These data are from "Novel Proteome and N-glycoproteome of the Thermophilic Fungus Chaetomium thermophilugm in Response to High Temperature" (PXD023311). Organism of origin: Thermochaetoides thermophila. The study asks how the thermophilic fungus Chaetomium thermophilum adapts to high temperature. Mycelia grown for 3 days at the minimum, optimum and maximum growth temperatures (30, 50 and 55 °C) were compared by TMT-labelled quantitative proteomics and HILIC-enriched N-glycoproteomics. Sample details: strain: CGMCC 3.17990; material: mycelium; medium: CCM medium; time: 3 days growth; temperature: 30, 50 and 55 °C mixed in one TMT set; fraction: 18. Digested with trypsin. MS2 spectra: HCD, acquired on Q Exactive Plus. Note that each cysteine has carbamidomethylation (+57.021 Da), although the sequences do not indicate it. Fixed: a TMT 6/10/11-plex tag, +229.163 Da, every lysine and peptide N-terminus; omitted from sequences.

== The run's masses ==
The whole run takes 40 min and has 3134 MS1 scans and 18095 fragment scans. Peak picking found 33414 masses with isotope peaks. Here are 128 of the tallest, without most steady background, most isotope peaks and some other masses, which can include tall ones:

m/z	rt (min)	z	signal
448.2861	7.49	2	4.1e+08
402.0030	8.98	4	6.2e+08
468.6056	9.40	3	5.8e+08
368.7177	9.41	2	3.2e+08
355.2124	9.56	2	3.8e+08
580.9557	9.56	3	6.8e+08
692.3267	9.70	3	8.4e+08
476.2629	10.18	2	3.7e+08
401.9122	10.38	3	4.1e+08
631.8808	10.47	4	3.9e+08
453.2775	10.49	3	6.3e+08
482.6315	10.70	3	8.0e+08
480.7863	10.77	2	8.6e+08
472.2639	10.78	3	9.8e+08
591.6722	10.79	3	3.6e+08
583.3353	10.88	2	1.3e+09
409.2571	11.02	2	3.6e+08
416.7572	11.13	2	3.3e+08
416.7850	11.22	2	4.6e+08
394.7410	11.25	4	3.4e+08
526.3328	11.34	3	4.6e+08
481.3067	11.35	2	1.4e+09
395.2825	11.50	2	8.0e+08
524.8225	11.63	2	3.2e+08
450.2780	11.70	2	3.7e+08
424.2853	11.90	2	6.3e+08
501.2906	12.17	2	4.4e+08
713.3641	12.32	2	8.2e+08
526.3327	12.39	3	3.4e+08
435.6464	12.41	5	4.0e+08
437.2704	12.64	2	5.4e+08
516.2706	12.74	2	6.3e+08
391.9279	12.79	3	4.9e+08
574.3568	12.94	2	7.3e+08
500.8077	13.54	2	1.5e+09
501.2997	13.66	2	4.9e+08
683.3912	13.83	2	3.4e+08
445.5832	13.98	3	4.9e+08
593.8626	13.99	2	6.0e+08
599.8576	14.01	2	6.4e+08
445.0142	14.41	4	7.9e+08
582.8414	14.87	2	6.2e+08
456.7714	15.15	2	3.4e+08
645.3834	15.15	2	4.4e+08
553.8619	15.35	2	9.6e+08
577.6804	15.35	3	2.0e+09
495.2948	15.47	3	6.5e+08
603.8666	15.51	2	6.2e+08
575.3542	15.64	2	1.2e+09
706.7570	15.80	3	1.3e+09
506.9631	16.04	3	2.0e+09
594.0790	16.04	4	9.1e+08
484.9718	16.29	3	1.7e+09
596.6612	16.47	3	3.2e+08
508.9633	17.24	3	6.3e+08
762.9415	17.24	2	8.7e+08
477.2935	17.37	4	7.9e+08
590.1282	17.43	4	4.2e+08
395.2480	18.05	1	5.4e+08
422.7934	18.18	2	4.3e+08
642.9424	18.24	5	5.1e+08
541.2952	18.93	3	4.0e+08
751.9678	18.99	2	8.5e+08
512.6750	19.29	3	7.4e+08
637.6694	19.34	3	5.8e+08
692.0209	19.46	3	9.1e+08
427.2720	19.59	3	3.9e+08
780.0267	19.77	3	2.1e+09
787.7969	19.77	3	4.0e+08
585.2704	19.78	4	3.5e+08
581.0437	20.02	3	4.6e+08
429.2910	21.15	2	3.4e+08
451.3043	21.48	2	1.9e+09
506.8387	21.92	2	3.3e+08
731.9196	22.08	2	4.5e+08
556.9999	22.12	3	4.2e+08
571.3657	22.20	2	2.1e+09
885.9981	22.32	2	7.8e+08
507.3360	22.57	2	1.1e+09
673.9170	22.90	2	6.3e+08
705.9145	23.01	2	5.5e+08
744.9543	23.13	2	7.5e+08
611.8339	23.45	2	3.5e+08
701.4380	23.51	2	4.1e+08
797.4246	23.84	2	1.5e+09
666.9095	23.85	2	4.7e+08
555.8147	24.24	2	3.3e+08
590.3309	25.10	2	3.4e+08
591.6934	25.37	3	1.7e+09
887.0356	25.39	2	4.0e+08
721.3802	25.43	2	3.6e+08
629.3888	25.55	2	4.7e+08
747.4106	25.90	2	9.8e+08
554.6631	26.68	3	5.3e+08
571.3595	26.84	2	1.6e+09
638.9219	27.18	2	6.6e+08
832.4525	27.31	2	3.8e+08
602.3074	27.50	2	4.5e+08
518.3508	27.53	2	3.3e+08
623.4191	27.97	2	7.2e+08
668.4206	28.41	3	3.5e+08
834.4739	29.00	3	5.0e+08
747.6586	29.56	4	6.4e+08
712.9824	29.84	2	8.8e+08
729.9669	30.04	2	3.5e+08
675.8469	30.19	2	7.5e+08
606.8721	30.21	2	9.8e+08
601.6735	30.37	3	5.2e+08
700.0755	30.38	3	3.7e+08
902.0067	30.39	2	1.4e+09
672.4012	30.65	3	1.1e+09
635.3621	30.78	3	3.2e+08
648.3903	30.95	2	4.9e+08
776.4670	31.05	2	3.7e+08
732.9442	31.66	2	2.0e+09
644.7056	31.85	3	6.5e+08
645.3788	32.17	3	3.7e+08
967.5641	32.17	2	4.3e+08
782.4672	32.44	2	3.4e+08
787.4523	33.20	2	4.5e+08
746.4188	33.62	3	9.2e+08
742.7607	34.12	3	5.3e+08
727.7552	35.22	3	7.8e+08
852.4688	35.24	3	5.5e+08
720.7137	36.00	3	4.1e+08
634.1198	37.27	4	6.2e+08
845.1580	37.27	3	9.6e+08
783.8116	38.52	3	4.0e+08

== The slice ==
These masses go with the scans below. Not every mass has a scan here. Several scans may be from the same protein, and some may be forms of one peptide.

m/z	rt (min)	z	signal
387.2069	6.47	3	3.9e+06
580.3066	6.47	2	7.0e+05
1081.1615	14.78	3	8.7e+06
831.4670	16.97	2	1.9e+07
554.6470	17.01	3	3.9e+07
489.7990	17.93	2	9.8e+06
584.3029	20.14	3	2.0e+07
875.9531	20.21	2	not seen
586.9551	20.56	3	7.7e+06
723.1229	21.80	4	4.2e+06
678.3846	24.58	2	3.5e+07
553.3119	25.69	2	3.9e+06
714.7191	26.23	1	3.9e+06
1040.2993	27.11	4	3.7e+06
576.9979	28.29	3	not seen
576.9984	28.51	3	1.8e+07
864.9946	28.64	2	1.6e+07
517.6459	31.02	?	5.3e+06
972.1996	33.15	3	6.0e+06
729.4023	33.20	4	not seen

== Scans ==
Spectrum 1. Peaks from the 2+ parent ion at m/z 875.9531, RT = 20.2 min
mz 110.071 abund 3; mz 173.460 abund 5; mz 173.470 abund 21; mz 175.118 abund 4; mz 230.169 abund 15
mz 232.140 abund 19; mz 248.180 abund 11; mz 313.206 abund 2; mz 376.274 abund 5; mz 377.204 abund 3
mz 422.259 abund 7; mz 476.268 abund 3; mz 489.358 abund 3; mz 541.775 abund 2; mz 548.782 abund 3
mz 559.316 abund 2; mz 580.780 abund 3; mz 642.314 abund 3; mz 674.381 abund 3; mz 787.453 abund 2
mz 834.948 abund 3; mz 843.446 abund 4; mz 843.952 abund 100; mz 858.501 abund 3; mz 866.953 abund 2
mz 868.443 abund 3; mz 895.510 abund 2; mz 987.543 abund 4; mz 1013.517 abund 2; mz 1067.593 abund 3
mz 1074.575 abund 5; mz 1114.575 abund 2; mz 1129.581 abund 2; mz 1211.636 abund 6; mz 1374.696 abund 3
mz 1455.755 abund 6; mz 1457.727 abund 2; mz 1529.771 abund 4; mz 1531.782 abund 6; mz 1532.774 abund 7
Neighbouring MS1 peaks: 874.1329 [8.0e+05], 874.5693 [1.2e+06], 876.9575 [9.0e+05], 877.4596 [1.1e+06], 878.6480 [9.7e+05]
Candidate sequences: {"M[Oxidation]YHSEAITLLDGR": "very strong, 99%"}
Source protein: Glyoxal oxidase-like protein (CTHT_0053960, G0SBL0, Chaetomium thermophilum)
Fragment ions: 110.071 Imm-H | 175.118 y1 | 230.169 cleaved tag | 232.140 y2 | 377.204 b1 | 476.268 b2-CH4SO | 580.780 b8-H2O²⁺ | 674.381 y6 | 843.952 p-CH4SO²⁺ | 858.501 y8 | 866.953 p-H2O²⁺ | 987.543 y9 | 1013.517 b7-CH4SO | 1074.575 y10 | 1114.575 b8-CH4SO | 1211.636 y11 | 1374.696 y12 | 1455.755 b11-CH4SO

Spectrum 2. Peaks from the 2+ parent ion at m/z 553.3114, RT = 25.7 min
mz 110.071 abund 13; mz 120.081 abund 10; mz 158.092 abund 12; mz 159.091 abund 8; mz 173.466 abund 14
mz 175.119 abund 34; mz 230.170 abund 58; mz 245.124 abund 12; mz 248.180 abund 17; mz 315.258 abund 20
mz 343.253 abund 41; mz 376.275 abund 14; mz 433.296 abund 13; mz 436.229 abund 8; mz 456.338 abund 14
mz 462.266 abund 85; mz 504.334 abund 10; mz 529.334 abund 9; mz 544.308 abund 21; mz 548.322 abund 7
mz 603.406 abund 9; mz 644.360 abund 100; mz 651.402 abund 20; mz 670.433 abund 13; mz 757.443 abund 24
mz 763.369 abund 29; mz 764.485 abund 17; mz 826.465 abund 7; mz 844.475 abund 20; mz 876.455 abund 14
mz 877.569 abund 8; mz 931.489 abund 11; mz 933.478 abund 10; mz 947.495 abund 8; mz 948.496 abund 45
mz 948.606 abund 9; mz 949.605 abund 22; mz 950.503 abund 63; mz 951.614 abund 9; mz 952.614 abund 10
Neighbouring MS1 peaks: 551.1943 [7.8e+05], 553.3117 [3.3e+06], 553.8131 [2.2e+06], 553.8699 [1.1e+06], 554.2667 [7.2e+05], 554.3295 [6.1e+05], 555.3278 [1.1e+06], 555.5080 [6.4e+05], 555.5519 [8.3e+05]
Candidate sequences: {"LWDLSSR": "very strong, 99%"}
Source protein: Small-subunit processome Utp12 domain-containing protein (CTHT_0003430, G0RZL9, Chaetomium thermophilum)
Fragment ions: 158.092 y1-NH3 | 159.091 Imm-W | 175.119 y1 | 230.170 cleaved tag | 245.124 y2-NH3 | 315.258 a1 | 343.253 b1 | 462.266 y4 | 529.334 b2 | 544.308 p-H2O²⁺ | 644.360 b3 | 757.443 b4 | 763.369 y6 | 826.465 b5-H2O | 844.475 b5

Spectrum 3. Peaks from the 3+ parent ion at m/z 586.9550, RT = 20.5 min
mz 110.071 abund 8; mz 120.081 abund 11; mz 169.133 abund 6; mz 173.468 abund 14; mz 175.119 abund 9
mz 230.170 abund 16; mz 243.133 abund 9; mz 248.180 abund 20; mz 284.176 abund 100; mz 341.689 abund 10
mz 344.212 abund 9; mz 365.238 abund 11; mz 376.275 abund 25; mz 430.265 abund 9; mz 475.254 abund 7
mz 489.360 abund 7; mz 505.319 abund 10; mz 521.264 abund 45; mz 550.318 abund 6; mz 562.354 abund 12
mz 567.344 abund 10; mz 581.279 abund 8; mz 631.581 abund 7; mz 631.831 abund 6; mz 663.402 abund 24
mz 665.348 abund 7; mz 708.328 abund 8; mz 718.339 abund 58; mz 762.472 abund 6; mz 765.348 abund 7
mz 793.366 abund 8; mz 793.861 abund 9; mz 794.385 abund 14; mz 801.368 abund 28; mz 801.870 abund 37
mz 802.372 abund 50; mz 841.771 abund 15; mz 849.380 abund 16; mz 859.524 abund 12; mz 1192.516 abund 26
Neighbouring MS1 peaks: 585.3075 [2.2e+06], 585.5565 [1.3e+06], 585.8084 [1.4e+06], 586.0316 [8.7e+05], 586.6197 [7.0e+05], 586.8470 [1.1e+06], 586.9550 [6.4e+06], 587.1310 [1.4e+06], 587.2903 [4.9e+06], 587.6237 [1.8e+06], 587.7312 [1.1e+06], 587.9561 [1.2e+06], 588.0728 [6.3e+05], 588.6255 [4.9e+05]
Candidate sequences: no peptide assigned

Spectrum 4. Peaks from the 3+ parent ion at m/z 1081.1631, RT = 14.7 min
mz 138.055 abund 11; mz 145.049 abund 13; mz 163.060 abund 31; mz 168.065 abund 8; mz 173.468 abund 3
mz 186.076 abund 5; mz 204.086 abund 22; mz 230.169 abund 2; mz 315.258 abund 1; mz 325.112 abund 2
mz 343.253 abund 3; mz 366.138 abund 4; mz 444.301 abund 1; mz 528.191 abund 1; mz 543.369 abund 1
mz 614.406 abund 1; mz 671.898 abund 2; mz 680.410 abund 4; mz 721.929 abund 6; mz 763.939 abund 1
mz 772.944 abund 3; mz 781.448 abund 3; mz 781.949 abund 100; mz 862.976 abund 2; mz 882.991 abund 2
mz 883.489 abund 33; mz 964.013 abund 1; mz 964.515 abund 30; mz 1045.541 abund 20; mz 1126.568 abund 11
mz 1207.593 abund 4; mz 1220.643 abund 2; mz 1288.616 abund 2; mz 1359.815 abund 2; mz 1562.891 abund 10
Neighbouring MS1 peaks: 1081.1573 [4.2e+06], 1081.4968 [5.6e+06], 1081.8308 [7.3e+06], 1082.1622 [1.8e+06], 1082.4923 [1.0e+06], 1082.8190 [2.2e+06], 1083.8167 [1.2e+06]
Candidate sequences: {"ITVAANTTIAR, glycosylated (about 1882 Da of glycan, composition uncertain)": "strong, 90%"}
Source protein: Glyoxal oxidase-like protein (CTHT_0053960, G0SBL0, Chaetomium thermophilum)
Fragment ions: 138.055 oxonium HexNAc fragment | 168.065 oxonium HexNAc-2H2O | 186.076 oxonium HexNAc-H2O | 204.086 oxonium HexNAc | 230.169 cleaved tag | 315.258 a1 | 343.253 b1 | 366.138 oxonium HexHexNAc | 444.301 b2 | 528.191 oxonium Hex2HexNAc | 543.369 b3 | 614.406 b4 | 680.410 Y0²⁺ | 781.949 Y1²⁺ | 883.489 Y2²⁺ | 964.515 Y3²⁺ | 1045.541 Y4²⁺ | 1126.568 Y5²⁺ | 1359.815 Y0 | 1562.891 Y1

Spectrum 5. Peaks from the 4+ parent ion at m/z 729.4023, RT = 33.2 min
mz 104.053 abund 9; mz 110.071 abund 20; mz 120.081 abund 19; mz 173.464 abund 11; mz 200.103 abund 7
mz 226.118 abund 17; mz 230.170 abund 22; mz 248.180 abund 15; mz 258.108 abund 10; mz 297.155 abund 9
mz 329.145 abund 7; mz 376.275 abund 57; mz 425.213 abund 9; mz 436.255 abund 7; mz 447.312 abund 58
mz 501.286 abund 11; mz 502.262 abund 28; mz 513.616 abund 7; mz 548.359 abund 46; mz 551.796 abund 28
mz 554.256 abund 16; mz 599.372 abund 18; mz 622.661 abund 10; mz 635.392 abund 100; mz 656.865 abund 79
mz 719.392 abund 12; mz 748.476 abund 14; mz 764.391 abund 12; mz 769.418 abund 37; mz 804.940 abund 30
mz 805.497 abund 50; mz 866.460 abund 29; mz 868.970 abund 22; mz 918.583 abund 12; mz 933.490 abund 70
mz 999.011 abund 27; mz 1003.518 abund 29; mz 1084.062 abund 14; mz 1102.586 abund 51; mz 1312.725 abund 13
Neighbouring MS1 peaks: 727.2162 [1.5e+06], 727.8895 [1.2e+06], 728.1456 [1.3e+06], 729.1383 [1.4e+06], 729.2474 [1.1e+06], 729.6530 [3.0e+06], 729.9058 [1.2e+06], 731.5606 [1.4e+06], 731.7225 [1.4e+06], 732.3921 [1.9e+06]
Candidate sequences: {"VGDAFFHVPLPQAQEMLGISTAK": "very strong, 99%"}
Source protein: Prefoldin subunit 4 (CTHT_0006460, G0RYF0, Chaetomium thermophilum)
Fragment ions: 104.053 Imm-M | 110.071 Imm-H | 120.081 Imm-F | 200.103 internal-QA | 226.118 internal-PQ | 230.170 cleaved tag | 258.108 internal-QE | 297.155 internal-PQA | 329.145 internal-AQE | 376.275 y1 | 425.213 internal-PQAQ | 436.255 internal-PLPQ | 447.312 y2 | 501.286 b3 | 502.262 b7²⁺ | 548.359 y3 | 551.796 b8²⁺ | 554.256 internal-PQAQE | 635.392 y4 | 656.865 b10²⁺ | 719.392 b5 | 748.476 y5 | 769.418 b12²⁺ | 804.940 b13²⁺ | 805.497 y6 | 866.460 b6 | 868.970 b14²⁺ | 918.583 y7 | 933.490 b15²⁺ | 999.011 b16²⁺ | 1003.518 b7 | 1084.062 b18²⁺ | 1102.586 b8 | 1312.725 b10

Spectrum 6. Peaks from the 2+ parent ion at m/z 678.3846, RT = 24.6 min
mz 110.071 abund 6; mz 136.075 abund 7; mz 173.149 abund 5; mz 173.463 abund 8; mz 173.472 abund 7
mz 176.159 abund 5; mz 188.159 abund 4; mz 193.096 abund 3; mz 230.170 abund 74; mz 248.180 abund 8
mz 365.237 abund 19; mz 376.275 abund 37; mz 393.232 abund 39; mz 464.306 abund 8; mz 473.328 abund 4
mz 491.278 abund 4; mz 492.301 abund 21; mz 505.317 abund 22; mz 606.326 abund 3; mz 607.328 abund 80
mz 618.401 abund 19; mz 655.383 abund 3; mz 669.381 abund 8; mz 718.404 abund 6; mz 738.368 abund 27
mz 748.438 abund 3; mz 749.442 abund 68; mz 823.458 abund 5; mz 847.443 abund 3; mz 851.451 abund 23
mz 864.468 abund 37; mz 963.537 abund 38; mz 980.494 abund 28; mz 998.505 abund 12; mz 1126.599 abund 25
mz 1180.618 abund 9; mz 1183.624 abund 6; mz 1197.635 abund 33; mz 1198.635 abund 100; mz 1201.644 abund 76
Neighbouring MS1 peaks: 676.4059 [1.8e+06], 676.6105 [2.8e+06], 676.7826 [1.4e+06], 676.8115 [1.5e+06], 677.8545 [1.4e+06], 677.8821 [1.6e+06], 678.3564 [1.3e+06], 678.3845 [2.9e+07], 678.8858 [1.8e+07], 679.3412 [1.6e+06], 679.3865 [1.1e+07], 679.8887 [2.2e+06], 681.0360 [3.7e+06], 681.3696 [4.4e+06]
Candidate sequences: {"YVDMLEK": "very strong, 99%"}
Source protein: CTP synthase (CTHT_0000390, G0RXU2, Chaetomium thermophilum)
Fragment ions: 136.075 Imm-Y | 230.170 cleaved tag | 365.237 a1 | 376.275 y1 | 393.232 b1 | 464.306 a2 | 492.301 b2 | 505.317 y2 | 607.328 b3 | 618.401 y3 | 669.381 p-H2O²⁺ | 738.368 b4 | 749.442 y4 | 823.458 a5 | 847.443 y5-NH3 | 851.451 b5 | 864.468 y5 | 963.537 y6 | 980.494 b6

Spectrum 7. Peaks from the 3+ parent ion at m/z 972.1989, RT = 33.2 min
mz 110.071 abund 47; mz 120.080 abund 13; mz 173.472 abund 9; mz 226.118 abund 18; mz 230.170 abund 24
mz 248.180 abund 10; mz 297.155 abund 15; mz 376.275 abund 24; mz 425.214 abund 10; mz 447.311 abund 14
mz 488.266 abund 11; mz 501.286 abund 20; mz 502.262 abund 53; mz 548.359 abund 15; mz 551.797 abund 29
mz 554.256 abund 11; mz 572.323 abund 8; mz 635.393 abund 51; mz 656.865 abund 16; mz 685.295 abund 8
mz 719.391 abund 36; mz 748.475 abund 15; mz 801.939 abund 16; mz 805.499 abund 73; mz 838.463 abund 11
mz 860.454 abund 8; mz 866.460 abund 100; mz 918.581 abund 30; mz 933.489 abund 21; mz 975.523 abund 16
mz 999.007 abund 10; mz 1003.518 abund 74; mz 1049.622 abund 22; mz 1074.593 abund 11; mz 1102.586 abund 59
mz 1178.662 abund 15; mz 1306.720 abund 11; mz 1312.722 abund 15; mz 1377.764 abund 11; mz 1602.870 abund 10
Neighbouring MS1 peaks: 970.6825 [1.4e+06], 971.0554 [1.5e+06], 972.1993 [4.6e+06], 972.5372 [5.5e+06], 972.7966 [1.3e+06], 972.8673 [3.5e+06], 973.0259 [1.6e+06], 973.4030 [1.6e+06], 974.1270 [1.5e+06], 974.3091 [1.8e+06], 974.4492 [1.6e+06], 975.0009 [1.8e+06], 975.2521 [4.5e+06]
The same neutral mass as scan 5, at another charge and at about the same time. Shared peaks include scan 5's b16²⁺, y1, y2, y3, y4, y5, y6 and y7.
Candidate sequences: {"VGDAFFHVPLPQAQEMLGISTAK": "very strong, 99%"}
Source protein: Prefoldin subunit 4 (CTHT_0006460, G0RYF0, Chaetomium thermophilum)
Fragment ions: 110.071 Imm-H | 120.080 Imm-F | 226.118 internal-PQ | 230.170 cleaved tag | 297.155 internal-PQA | 376.275 y1 | 425.214 internal-PQAQ | 447.311 y2 | 501.286 b3 | 502.262 b7²⁺ | 548.359 y3 | 551.797 b8²⁺ | 554.256 internal-PQAQE | 572.323 b4 | 635.393 y4 | 656.865 b10²⁺ | 685.295 internal-PQAQEM | 719.391 b5 | 748.475 y5 | 801.939 y13²⁺ | 805.499 y6 | 838.463 a6 | 860.454 b14-NH3²⁺ | 866.460 b6 | 918.581 y7 | 933.489 b15²⁺ | 975.523 a7 | 999.007 b16²⁺ | 1003.518 b7 | 1049.622 y8 | 1074.593 a8 | 1102.586 b8 | 1178.662 y9 | 1306.720 y10 | 1312.722 b10 | 1377.764 y11 | 1602.870 y13

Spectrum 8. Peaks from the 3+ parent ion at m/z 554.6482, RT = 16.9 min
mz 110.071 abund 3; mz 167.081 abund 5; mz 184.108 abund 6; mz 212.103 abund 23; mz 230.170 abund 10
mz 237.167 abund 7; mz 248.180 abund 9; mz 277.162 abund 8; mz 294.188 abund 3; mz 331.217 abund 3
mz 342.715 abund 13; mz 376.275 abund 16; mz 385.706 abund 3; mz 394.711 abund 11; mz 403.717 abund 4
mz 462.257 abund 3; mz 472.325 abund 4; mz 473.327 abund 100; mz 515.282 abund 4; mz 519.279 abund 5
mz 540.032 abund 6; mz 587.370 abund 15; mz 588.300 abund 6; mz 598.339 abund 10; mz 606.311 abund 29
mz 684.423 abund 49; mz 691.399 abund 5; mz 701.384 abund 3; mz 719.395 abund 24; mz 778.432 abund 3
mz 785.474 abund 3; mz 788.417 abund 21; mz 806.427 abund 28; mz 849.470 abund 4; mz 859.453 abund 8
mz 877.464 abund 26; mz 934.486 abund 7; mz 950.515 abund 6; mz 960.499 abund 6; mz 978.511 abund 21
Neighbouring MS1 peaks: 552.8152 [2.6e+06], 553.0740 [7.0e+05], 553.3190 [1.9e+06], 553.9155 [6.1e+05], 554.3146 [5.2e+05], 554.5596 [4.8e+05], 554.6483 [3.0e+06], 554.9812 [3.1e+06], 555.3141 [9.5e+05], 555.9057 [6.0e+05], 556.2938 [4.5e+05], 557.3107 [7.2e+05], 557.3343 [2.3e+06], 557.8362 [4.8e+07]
Candidate sequences: {"TMGSLSATPNPK": "very strong, 99%"}
Source protein: acetylornithine transaminase (CTHT_0015760, G0S227, Chaetomium thermophilum)
Fragment ions: 184.108 internal-PN-CO | 212.103 internal-PN | 230.170 cleaved tag | 237.167 y2²⁺ | 294.188 y3²⁺ | 331.217 b1 | 342.715 y4²⁺ | 376.275 y1 | 462.257 b2 | 473.327 y2 | 519.279 b3 | 587.370 y3 | 588.300 b4-H2O | 606.311 b4 | 684.423 y4 | 691.399 a5 | 701.384 b5-H2O | 719.395 b5 | 778.432 a6 | 785.474 y5 | 788.417 b6-H2O | 806.427 b6 | 849.470 a7 | 859.453 b7-H2O | 877.464 b7 | 950.515 a8 | 960.499 b8-H2O | 978.511 b8

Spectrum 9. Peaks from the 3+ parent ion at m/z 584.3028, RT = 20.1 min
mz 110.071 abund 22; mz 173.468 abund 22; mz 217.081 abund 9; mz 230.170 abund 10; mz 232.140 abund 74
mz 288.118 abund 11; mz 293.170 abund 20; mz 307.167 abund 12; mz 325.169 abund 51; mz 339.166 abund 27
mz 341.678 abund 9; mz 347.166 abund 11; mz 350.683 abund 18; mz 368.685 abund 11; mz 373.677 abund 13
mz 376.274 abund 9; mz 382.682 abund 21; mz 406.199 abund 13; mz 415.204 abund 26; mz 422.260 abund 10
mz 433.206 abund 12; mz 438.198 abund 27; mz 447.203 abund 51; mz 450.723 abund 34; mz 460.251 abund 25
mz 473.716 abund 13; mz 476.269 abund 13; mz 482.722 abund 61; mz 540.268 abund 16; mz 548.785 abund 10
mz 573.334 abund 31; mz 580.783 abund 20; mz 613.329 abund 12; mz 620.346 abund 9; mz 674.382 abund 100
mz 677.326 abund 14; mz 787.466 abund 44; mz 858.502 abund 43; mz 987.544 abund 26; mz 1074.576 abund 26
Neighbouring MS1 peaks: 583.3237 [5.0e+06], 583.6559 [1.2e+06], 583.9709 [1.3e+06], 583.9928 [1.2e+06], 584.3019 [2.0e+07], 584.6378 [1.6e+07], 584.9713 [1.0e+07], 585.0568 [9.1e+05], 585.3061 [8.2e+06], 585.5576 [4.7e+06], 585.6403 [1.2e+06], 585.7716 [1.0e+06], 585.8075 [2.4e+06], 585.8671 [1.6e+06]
Same neutral mass as scan 1, in a different charge state and at about the same time. Recurring here: scan 1's y2, y6, y8, y9 and y10.
Candidate sequences: {"M[Oxidation]YHSEAITLLDGR": "very strong, 99%"}
Source protein: Glyoxal oxidase-like protein (CTHT_0053960, G0SBL0, Chaetomium thermophilum)
Fragment ions: 110.071 Imm-H | 217.081 internal-SE | 230.170 cleaved tag | 232.140 y2 | 288.118 internal-SEA | 339.166 b3²⁺ | 347.166 y3 | 373.677 b4-H2O²⁺ | 382.682 b4²⁺ | 438.198 b5-H2O²⁺ | 447.203 b5²⁺ | 460.251 y4 | 473.716 b6-H2O²⁺ | 476.269 b2-CH4SO | 482.722 b6²⁺ | 540.268 b2 | 573.334 y5 | 580.783 b8-H2O²⁺ | 613.329 b3-CH4SO | 674.382 y6 | 677.326 b3 | 787.466 y7 | 858.502 y8 | 987.544 y9 | 1074.576 y10

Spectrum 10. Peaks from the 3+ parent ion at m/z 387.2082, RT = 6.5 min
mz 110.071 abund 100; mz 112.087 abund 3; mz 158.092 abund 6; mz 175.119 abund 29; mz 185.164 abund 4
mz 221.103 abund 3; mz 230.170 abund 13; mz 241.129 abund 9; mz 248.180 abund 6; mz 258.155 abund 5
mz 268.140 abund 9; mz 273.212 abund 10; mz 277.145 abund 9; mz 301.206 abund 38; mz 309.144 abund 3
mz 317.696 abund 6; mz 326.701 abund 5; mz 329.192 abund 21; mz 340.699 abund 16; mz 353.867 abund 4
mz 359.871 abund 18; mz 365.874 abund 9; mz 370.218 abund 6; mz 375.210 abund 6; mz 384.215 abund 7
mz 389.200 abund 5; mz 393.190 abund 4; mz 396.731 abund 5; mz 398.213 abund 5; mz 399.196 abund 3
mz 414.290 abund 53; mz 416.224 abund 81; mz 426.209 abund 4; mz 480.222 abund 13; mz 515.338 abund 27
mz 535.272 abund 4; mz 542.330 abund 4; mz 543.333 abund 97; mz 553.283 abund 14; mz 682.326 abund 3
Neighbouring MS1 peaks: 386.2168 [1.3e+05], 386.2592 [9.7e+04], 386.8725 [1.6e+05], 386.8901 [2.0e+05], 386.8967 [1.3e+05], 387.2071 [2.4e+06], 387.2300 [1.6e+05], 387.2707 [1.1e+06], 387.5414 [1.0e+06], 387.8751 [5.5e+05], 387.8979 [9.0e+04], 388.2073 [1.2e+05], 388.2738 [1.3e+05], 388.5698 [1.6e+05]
Candidate sequences: {"ALEHSAM[Oxidation]R": "very strong, 99%"}
Source protein: CTP synthase (CTHT_0000390, G0RXU2, Chaetomium thermophilum)
Fragment ions: 110.071 Imm-H | 112.087 Imm-R-NH3 | 158.092 y1-NH3 | 175.119 y1 | 230.170 cleaved tag | 258.155 y2-CH4SO | 273.212 a1 | 277.145 y5-CH4SO²⁺ | 301.206 b1 | 309.144 y5²⁺ | 329.192 y3-CH4SO | 340.699 b4²⁺ | 365.874 p-CH4SO³⁺ | 375.210 b5-H2O²⁺ | 384.215 b5²⁺ | 393.190 y3 | 414.290 b2 | 416.224 y4-CH4SO | 480.222 y4 | 515.338 a3 | 543.333 b3 | 553.283 y5-CH4SO | 682.326 y6-CH4SO

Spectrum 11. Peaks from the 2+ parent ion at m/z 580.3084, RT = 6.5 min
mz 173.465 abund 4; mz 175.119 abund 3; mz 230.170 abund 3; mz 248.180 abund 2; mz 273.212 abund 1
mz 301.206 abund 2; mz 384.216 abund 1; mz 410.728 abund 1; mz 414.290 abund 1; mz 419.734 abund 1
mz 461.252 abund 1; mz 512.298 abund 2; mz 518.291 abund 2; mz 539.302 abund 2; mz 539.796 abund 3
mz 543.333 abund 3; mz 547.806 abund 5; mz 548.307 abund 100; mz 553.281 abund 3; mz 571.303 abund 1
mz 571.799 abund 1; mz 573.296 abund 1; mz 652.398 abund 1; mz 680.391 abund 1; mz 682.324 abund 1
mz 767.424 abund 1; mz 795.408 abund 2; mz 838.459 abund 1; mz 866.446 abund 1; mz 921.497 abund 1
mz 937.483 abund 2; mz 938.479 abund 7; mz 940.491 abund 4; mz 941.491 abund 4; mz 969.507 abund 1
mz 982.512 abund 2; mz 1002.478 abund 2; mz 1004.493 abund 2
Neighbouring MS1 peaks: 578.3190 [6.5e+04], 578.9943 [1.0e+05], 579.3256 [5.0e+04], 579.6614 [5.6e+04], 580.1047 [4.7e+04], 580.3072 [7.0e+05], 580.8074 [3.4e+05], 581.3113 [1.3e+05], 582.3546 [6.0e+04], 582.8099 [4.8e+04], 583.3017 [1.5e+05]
The same neutral mass as scan 10, at another charge and at about the same time. Recurring here: that scan's b1, b2, b3, b5²⁺ and y1.
Candidate sequences: {"ALEHSAM[Oxidation]R": "strong, 90%"}
Source protein: CTP synthase (CTHT_0000390, G0RXU2, Chaetomium thermophilum)
Fragment ions: 175.119 y1 | 230.170 cleaved tag | 273.212 a1 | 301.206 b1 | 384.216 b5²⁺ | 410.728 b6-H2O²⁺ | 414.290 b2 | 419.734 b6²⁺ | 543.333 b3 | 548.307 p-CH4SO²⁺ | 553.281 y5-CH4SO | 571.303 p-H2O²⁺ | 571.799 p-NH3²⁺ | 652.398 a4 | 680.391 b4 | 682.324 y6-CH4SO | 767.424 b5 | 795.408 y7-CH4SO | 838.459 b6 | 921.497 b7-CH4SO

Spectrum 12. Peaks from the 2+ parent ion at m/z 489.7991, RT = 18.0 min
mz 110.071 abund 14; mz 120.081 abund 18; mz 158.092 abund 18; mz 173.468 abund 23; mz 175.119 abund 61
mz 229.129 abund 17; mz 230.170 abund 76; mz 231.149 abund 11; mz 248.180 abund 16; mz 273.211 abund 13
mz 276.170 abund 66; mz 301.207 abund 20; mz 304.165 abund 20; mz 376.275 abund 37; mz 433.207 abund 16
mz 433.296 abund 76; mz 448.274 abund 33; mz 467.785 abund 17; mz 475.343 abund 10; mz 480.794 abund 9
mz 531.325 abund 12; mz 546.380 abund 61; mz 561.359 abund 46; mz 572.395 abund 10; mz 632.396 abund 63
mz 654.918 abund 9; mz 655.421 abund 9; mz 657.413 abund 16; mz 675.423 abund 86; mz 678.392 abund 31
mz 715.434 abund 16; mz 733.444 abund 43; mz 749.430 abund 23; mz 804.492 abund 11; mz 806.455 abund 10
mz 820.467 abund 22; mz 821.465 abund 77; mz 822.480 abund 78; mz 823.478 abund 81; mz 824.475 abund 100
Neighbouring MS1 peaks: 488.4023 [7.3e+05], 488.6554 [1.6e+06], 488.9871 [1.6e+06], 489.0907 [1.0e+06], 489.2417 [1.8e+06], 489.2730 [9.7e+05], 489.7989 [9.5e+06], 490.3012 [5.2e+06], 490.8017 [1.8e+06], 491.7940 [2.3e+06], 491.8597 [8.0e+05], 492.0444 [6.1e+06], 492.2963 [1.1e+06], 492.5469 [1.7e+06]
Candidate sequences: {"AFLATAR": "very strong, 99%"}
Source protein: Exopolyphosphatase-like protein (CTHT_0035580, G0S6Z4, Chaetomium thermophilum)
Fragment ions: 120.081 Imm-F | 158.092 y1-NH3 | 175.119 y1 | 229.129 y2-NH3 | 230.170 cleaved tag | 273.211 a1 | 301.207 b1 | 448.274 b2 | 480.794 p-H2O²⁺ | 531.325 y5 | 561.359 b3 | 632.396 b4 | 678.392 y6 | 715.434 b5-H2O | 733.444 b5

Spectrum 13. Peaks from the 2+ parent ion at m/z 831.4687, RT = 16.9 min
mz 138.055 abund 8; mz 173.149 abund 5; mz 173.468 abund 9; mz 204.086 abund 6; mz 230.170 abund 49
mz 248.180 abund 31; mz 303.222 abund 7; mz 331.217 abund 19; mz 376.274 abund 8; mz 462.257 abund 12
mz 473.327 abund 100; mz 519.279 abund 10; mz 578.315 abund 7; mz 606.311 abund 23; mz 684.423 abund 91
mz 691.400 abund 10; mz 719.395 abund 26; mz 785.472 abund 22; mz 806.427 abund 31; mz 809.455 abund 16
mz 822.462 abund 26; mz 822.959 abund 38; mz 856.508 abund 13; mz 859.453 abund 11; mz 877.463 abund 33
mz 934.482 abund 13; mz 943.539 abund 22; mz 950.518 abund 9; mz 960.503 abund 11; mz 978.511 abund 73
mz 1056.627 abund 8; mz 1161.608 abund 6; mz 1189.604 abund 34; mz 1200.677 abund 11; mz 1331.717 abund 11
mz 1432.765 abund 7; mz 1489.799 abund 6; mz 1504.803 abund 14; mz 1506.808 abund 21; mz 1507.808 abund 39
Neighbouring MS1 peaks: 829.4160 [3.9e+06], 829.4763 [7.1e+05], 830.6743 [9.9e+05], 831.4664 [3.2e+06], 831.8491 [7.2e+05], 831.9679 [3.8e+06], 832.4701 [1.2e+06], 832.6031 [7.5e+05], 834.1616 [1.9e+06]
Same neutral mass as scan 8, at another charge and at about the same time. The peaks in common include that scan's b5, b6, b7, b8, y1, y2, y4 and y5.
Candidate sequences: {"TMGSLSATPNPK": "very strong, 99%"}
Source protein: acetylornithine transaminase (CTHT_0015760, G0S227, Chaetomium thermophilum)
Fragment ions: 230.170 cleaved tag | 303.222 a1 | 331.217 b1 | 376.274 y1 | 462.257 b2 | 473.327 y2 | 519.279 b3 | 578.315 a4 | 606.311 b4 | 684.423 y4 | 691.400 a5 | 719.395 b5 | 785.472 y5 | 806.427 b6 | 822.462 p-H2O²⁺ | 822.959 p-NH3²⁺ | 856.508 y6 | 859.453 b7-H2O | 877.463 b7 | 943.539 y7 | 950.518 a8 | 960.503 b8-H2O | 978.511 b8 | 1056.627 y8 | 1161.608 a10 | 1189.604 b10 | 1200.677 y10 | 1331.717 y11

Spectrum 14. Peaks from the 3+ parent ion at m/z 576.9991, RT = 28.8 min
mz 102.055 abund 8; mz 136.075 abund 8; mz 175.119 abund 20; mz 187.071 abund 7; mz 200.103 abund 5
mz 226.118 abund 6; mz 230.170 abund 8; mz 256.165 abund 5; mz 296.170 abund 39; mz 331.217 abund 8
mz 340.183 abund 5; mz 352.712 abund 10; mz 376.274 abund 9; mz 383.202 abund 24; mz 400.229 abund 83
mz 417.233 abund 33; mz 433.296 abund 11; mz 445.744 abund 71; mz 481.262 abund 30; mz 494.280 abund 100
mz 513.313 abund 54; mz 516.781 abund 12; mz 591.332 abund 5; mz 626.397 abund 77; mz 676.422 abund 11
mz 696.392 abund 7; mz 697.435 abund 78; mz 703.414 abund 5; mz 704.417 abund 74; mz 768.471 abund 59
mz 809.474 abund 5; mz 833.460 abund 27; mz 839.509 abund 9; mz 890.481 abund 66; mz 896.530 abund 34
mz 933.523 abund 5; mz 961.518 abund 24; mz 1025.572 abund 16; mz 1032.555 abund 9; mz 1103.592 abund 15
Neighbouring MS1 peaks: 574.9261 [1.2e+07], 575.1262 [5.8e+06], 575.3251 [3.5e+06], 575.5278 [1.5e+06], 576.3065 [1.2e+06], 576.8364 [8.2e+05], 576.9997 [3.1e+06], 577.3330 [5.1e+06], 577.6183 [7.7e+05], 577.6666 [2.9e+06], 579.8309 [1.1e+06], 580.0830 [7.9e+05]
Candidate sequences: {"TYPLEGAAALLPQR": "very strong, 99%"}
Source protein: Glyoxal oxidase-like protein (CTHT_0053960, G0SBL0, Chaetomium thermophilum)
Fragment ions: 102.055 Imm-E | 136.075 Imm-Y | 175.119 y1 | 187.071 internal-EG | 200.103 internal-GAA | 226.118 internal-PQ | 230.170 cleaved tag | 256.165 internal-AAL | 331.217 b1 | 340.183 internal-PLE | 383.202 y3-NH3 | 400.229 y3 | 494.280 b2 | 513.313 y4 | 591.332 b3 | 626.397 y5 | 676.422 a4 | 697.435 y6 | 704.417 b4 | 768.471 y7 | 833.460 b5 | 839.509 y8 | 890.481 b6 | 896.530 y9 | 933.523 a7 | 961.518 b7 | 1025.572 y10 | 1032.555 b8 | 1103.592 b9

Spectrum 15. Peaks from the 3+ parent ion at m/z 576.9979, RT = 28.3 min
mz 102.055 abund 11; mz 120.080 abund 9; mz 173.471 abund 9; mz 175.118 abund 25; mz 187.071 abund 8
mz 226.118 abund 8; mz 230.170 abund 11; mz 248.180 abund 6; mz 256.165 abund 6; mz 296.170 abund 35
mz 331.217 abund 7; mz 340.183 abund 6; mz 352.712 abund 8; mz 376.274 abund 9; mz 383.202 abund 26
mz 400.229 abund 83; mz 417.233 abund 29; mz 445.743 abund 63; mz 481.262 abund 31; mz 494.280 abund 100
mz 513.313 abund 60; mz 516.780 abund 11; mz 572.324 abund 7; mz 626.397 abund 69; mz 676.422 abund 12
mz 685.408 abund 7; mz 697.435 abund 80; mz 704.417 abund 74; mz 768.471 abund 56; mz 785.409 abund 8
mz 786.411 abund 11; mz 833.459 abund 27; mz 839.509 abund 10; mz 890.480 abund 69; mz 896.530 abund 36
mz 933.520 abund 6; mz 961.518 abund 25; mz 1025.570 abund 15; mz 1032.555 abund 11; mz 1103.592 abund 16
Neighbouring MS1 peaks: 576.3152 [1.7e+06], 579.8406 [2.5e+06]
The same precursor as scan 14. Recurring here: scan 14's y3, y4, y5, y6, y7, y8, y9 and y10.
Candidate sequences: {"TYPLEGAAALLPQR": "very strong, 99%"}
Source protein: Glyoxal oxidase-like protein (CTHT_0053960, G0SBL0, Chaetomium thermophilum)
Fragment ions: 102.055 Imm-E | 175.118 y1 | 187.071 internal-EG | 226.118 internal-PQ | 230.170 cleaved tag | 256.165 internal-AAL | 331.217 b1 | 383.202 y3-NH3 | 400.229 y3 | 494.280 b2 | 513.313 y4 | 626.397 y5 | 676.422 a4 | 697.435 y6 | 704.417 b4 | 768.471 y7 | 833.459 b5 | 839.509 y8 | 890.480 b6 | 896.530 y9 | 933.520 a7 | 961.518 b7 | 1025.570 y10 | 1032.555 b8 | 1103.592 b9

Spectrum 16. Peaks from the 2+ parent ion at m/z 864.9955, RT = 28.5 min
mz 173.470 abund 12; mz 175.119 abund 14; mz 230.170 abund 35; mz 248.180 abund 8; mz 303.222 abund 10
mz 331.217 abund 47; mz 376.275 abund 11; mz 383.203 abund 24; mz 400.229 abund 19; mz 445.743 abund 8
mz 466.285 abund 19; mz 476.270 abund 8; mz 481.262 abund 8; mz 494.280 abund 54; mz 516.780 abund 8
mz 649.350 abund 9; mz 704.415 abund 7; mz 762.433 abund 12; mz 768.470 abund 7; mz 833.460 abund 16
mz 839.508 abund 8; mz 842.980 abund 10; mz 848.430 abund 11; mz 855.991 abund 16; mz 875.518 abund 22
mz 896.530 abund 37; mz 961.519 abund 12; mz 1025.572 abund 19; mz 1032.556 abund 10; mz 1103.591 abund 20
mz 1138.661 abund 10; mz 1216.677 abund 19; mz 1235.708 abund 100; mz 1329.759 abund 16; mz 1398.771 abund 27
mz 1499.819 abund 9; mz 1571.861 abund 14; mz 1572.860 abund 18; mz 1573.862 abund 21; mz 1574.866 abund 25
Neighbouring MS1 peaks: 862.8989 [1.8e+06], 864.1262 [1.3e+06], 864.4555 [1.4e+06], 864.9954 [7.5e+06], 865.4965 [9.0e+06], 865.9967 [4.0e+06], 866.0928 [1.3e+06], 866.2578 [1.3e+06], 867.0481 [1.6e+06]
Same neutral mass as scan 14, in a different charge state and at about the same time. The peaks in common include that scan's b8, b9, y1, y3, y7, y8, y9 and y10.
Candidate sequences: {"TYPLEGAAALLPQR": "very strong, 99%"}
Source protein: Glyoxal oxidase-like protein (CTHT_0053960, G0SBL0, Chaetomium thermophilum)
Fragment ions: 175.119 y1 | 230.170 cleaved tag | 303.222 a1 | 331.217 b1 | 383.203 y3-NH3 | 400.229 y3 | 466.285 a2 | 476.270 b2-H2O | 494.280 b2 | 704.415 b4 | 768.470 y7 | 833.460 b5 | 839.508 y8 | 855.991 p-H2O²⁺ | 896.530 y9 | 961.519 b7 | 1025.572 y10 | 1032.556 b8 | 1103.591 b9 | 1138.661 y11 | 1216.677 b10 | 1235.708 y12 | 1329.759 b11 | 1398.771 y13

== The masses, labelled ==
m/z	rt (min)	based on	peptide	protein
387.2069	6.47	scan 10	ALEHSAM[Oxidation]R	CTP synthase (G0RXU2)
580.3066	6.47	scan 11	ALEHSAM[Oxidation]R	CTP synthase (G0RXU2)
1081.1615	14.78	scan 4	ITVAANTTIAR with an N-glycan of about 1882 Da, composition not settled	Glyoxal oxidase-like protein (G0SBL0)
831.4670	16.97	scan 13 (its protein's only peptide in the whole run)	TMGSLSATPNPK	acetylornithine transaminase (G0S227) (rests on one peptide)
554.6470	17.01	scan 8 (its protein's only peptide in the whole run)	TMGSLSATPNPK	acetylornithine transaminase (G0S227) (rests on one peptide)
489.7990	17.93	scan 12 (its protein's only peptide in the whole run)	AFLATAR	Exopolyphosphatase-like protein (G0S6Z4) (rests on one peptide)
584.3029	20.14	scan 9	M[Oxidation]YHSEAITLLDGR	Glyoxal oxidase-like protein (G0SBL0)
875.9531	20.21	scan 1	M[Oxidation]YHSEAITLLDGR	Glyoxal oxidase-like protein (G0SBL0)
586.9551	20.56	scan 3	not assigned	-
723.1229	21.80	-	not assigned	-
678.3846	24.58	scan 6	YVDMLEK	CTP synthase (G0RXU2)
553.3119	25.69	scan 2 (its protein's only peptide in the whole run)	LWDLSSR	Small-subunit processome Utp12 domain-containing protein (G0RZL9) (rests on one peptide)
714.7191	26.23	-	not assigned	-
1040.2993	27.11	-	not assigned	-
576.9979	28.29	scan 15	TYPLEGAAALLPQR	Glyoxal oxidase-like protein (G0SBL0)
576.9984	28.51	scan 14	TYPLEGAAALLPQR	Glyoxal oxidase-like protein (G0SBL0)
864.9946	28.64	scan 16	TYPLEGAAALLPQR	Glyoxal oxidase-like protein (G0SBL0)
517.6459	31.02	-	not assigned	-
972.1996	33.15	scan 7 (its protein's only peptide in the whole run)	VGDAFFHVPLPQAQEMLGISTAK	Prefoldin subunit 4 (G0RYF0) (rests on one peptide)
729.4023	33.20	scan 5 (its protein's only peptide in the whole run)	VGDAFFHVPLPQAQEMLGISTAK	Prefoldin subunit 4 (G0RYF0) (rests on one peptide)

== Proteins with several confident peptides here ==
- Scans 1, 4, 9, 14, 15 and 16: 3 peptides of Glyoxal oxidase-like protein (CTHT_0053960, G0SBL0, Chaetomium thermophilum). These scans cover residues 829-842 and 938-961 of its 1111 residues.
- Scans 6, 10 and 11: 2 peptides of CTP synthase (CTHT_0000390, G0RXU2, Chaetomium thermophilum). These scans cover residues 323-330 and 494-500 of its 580 residues.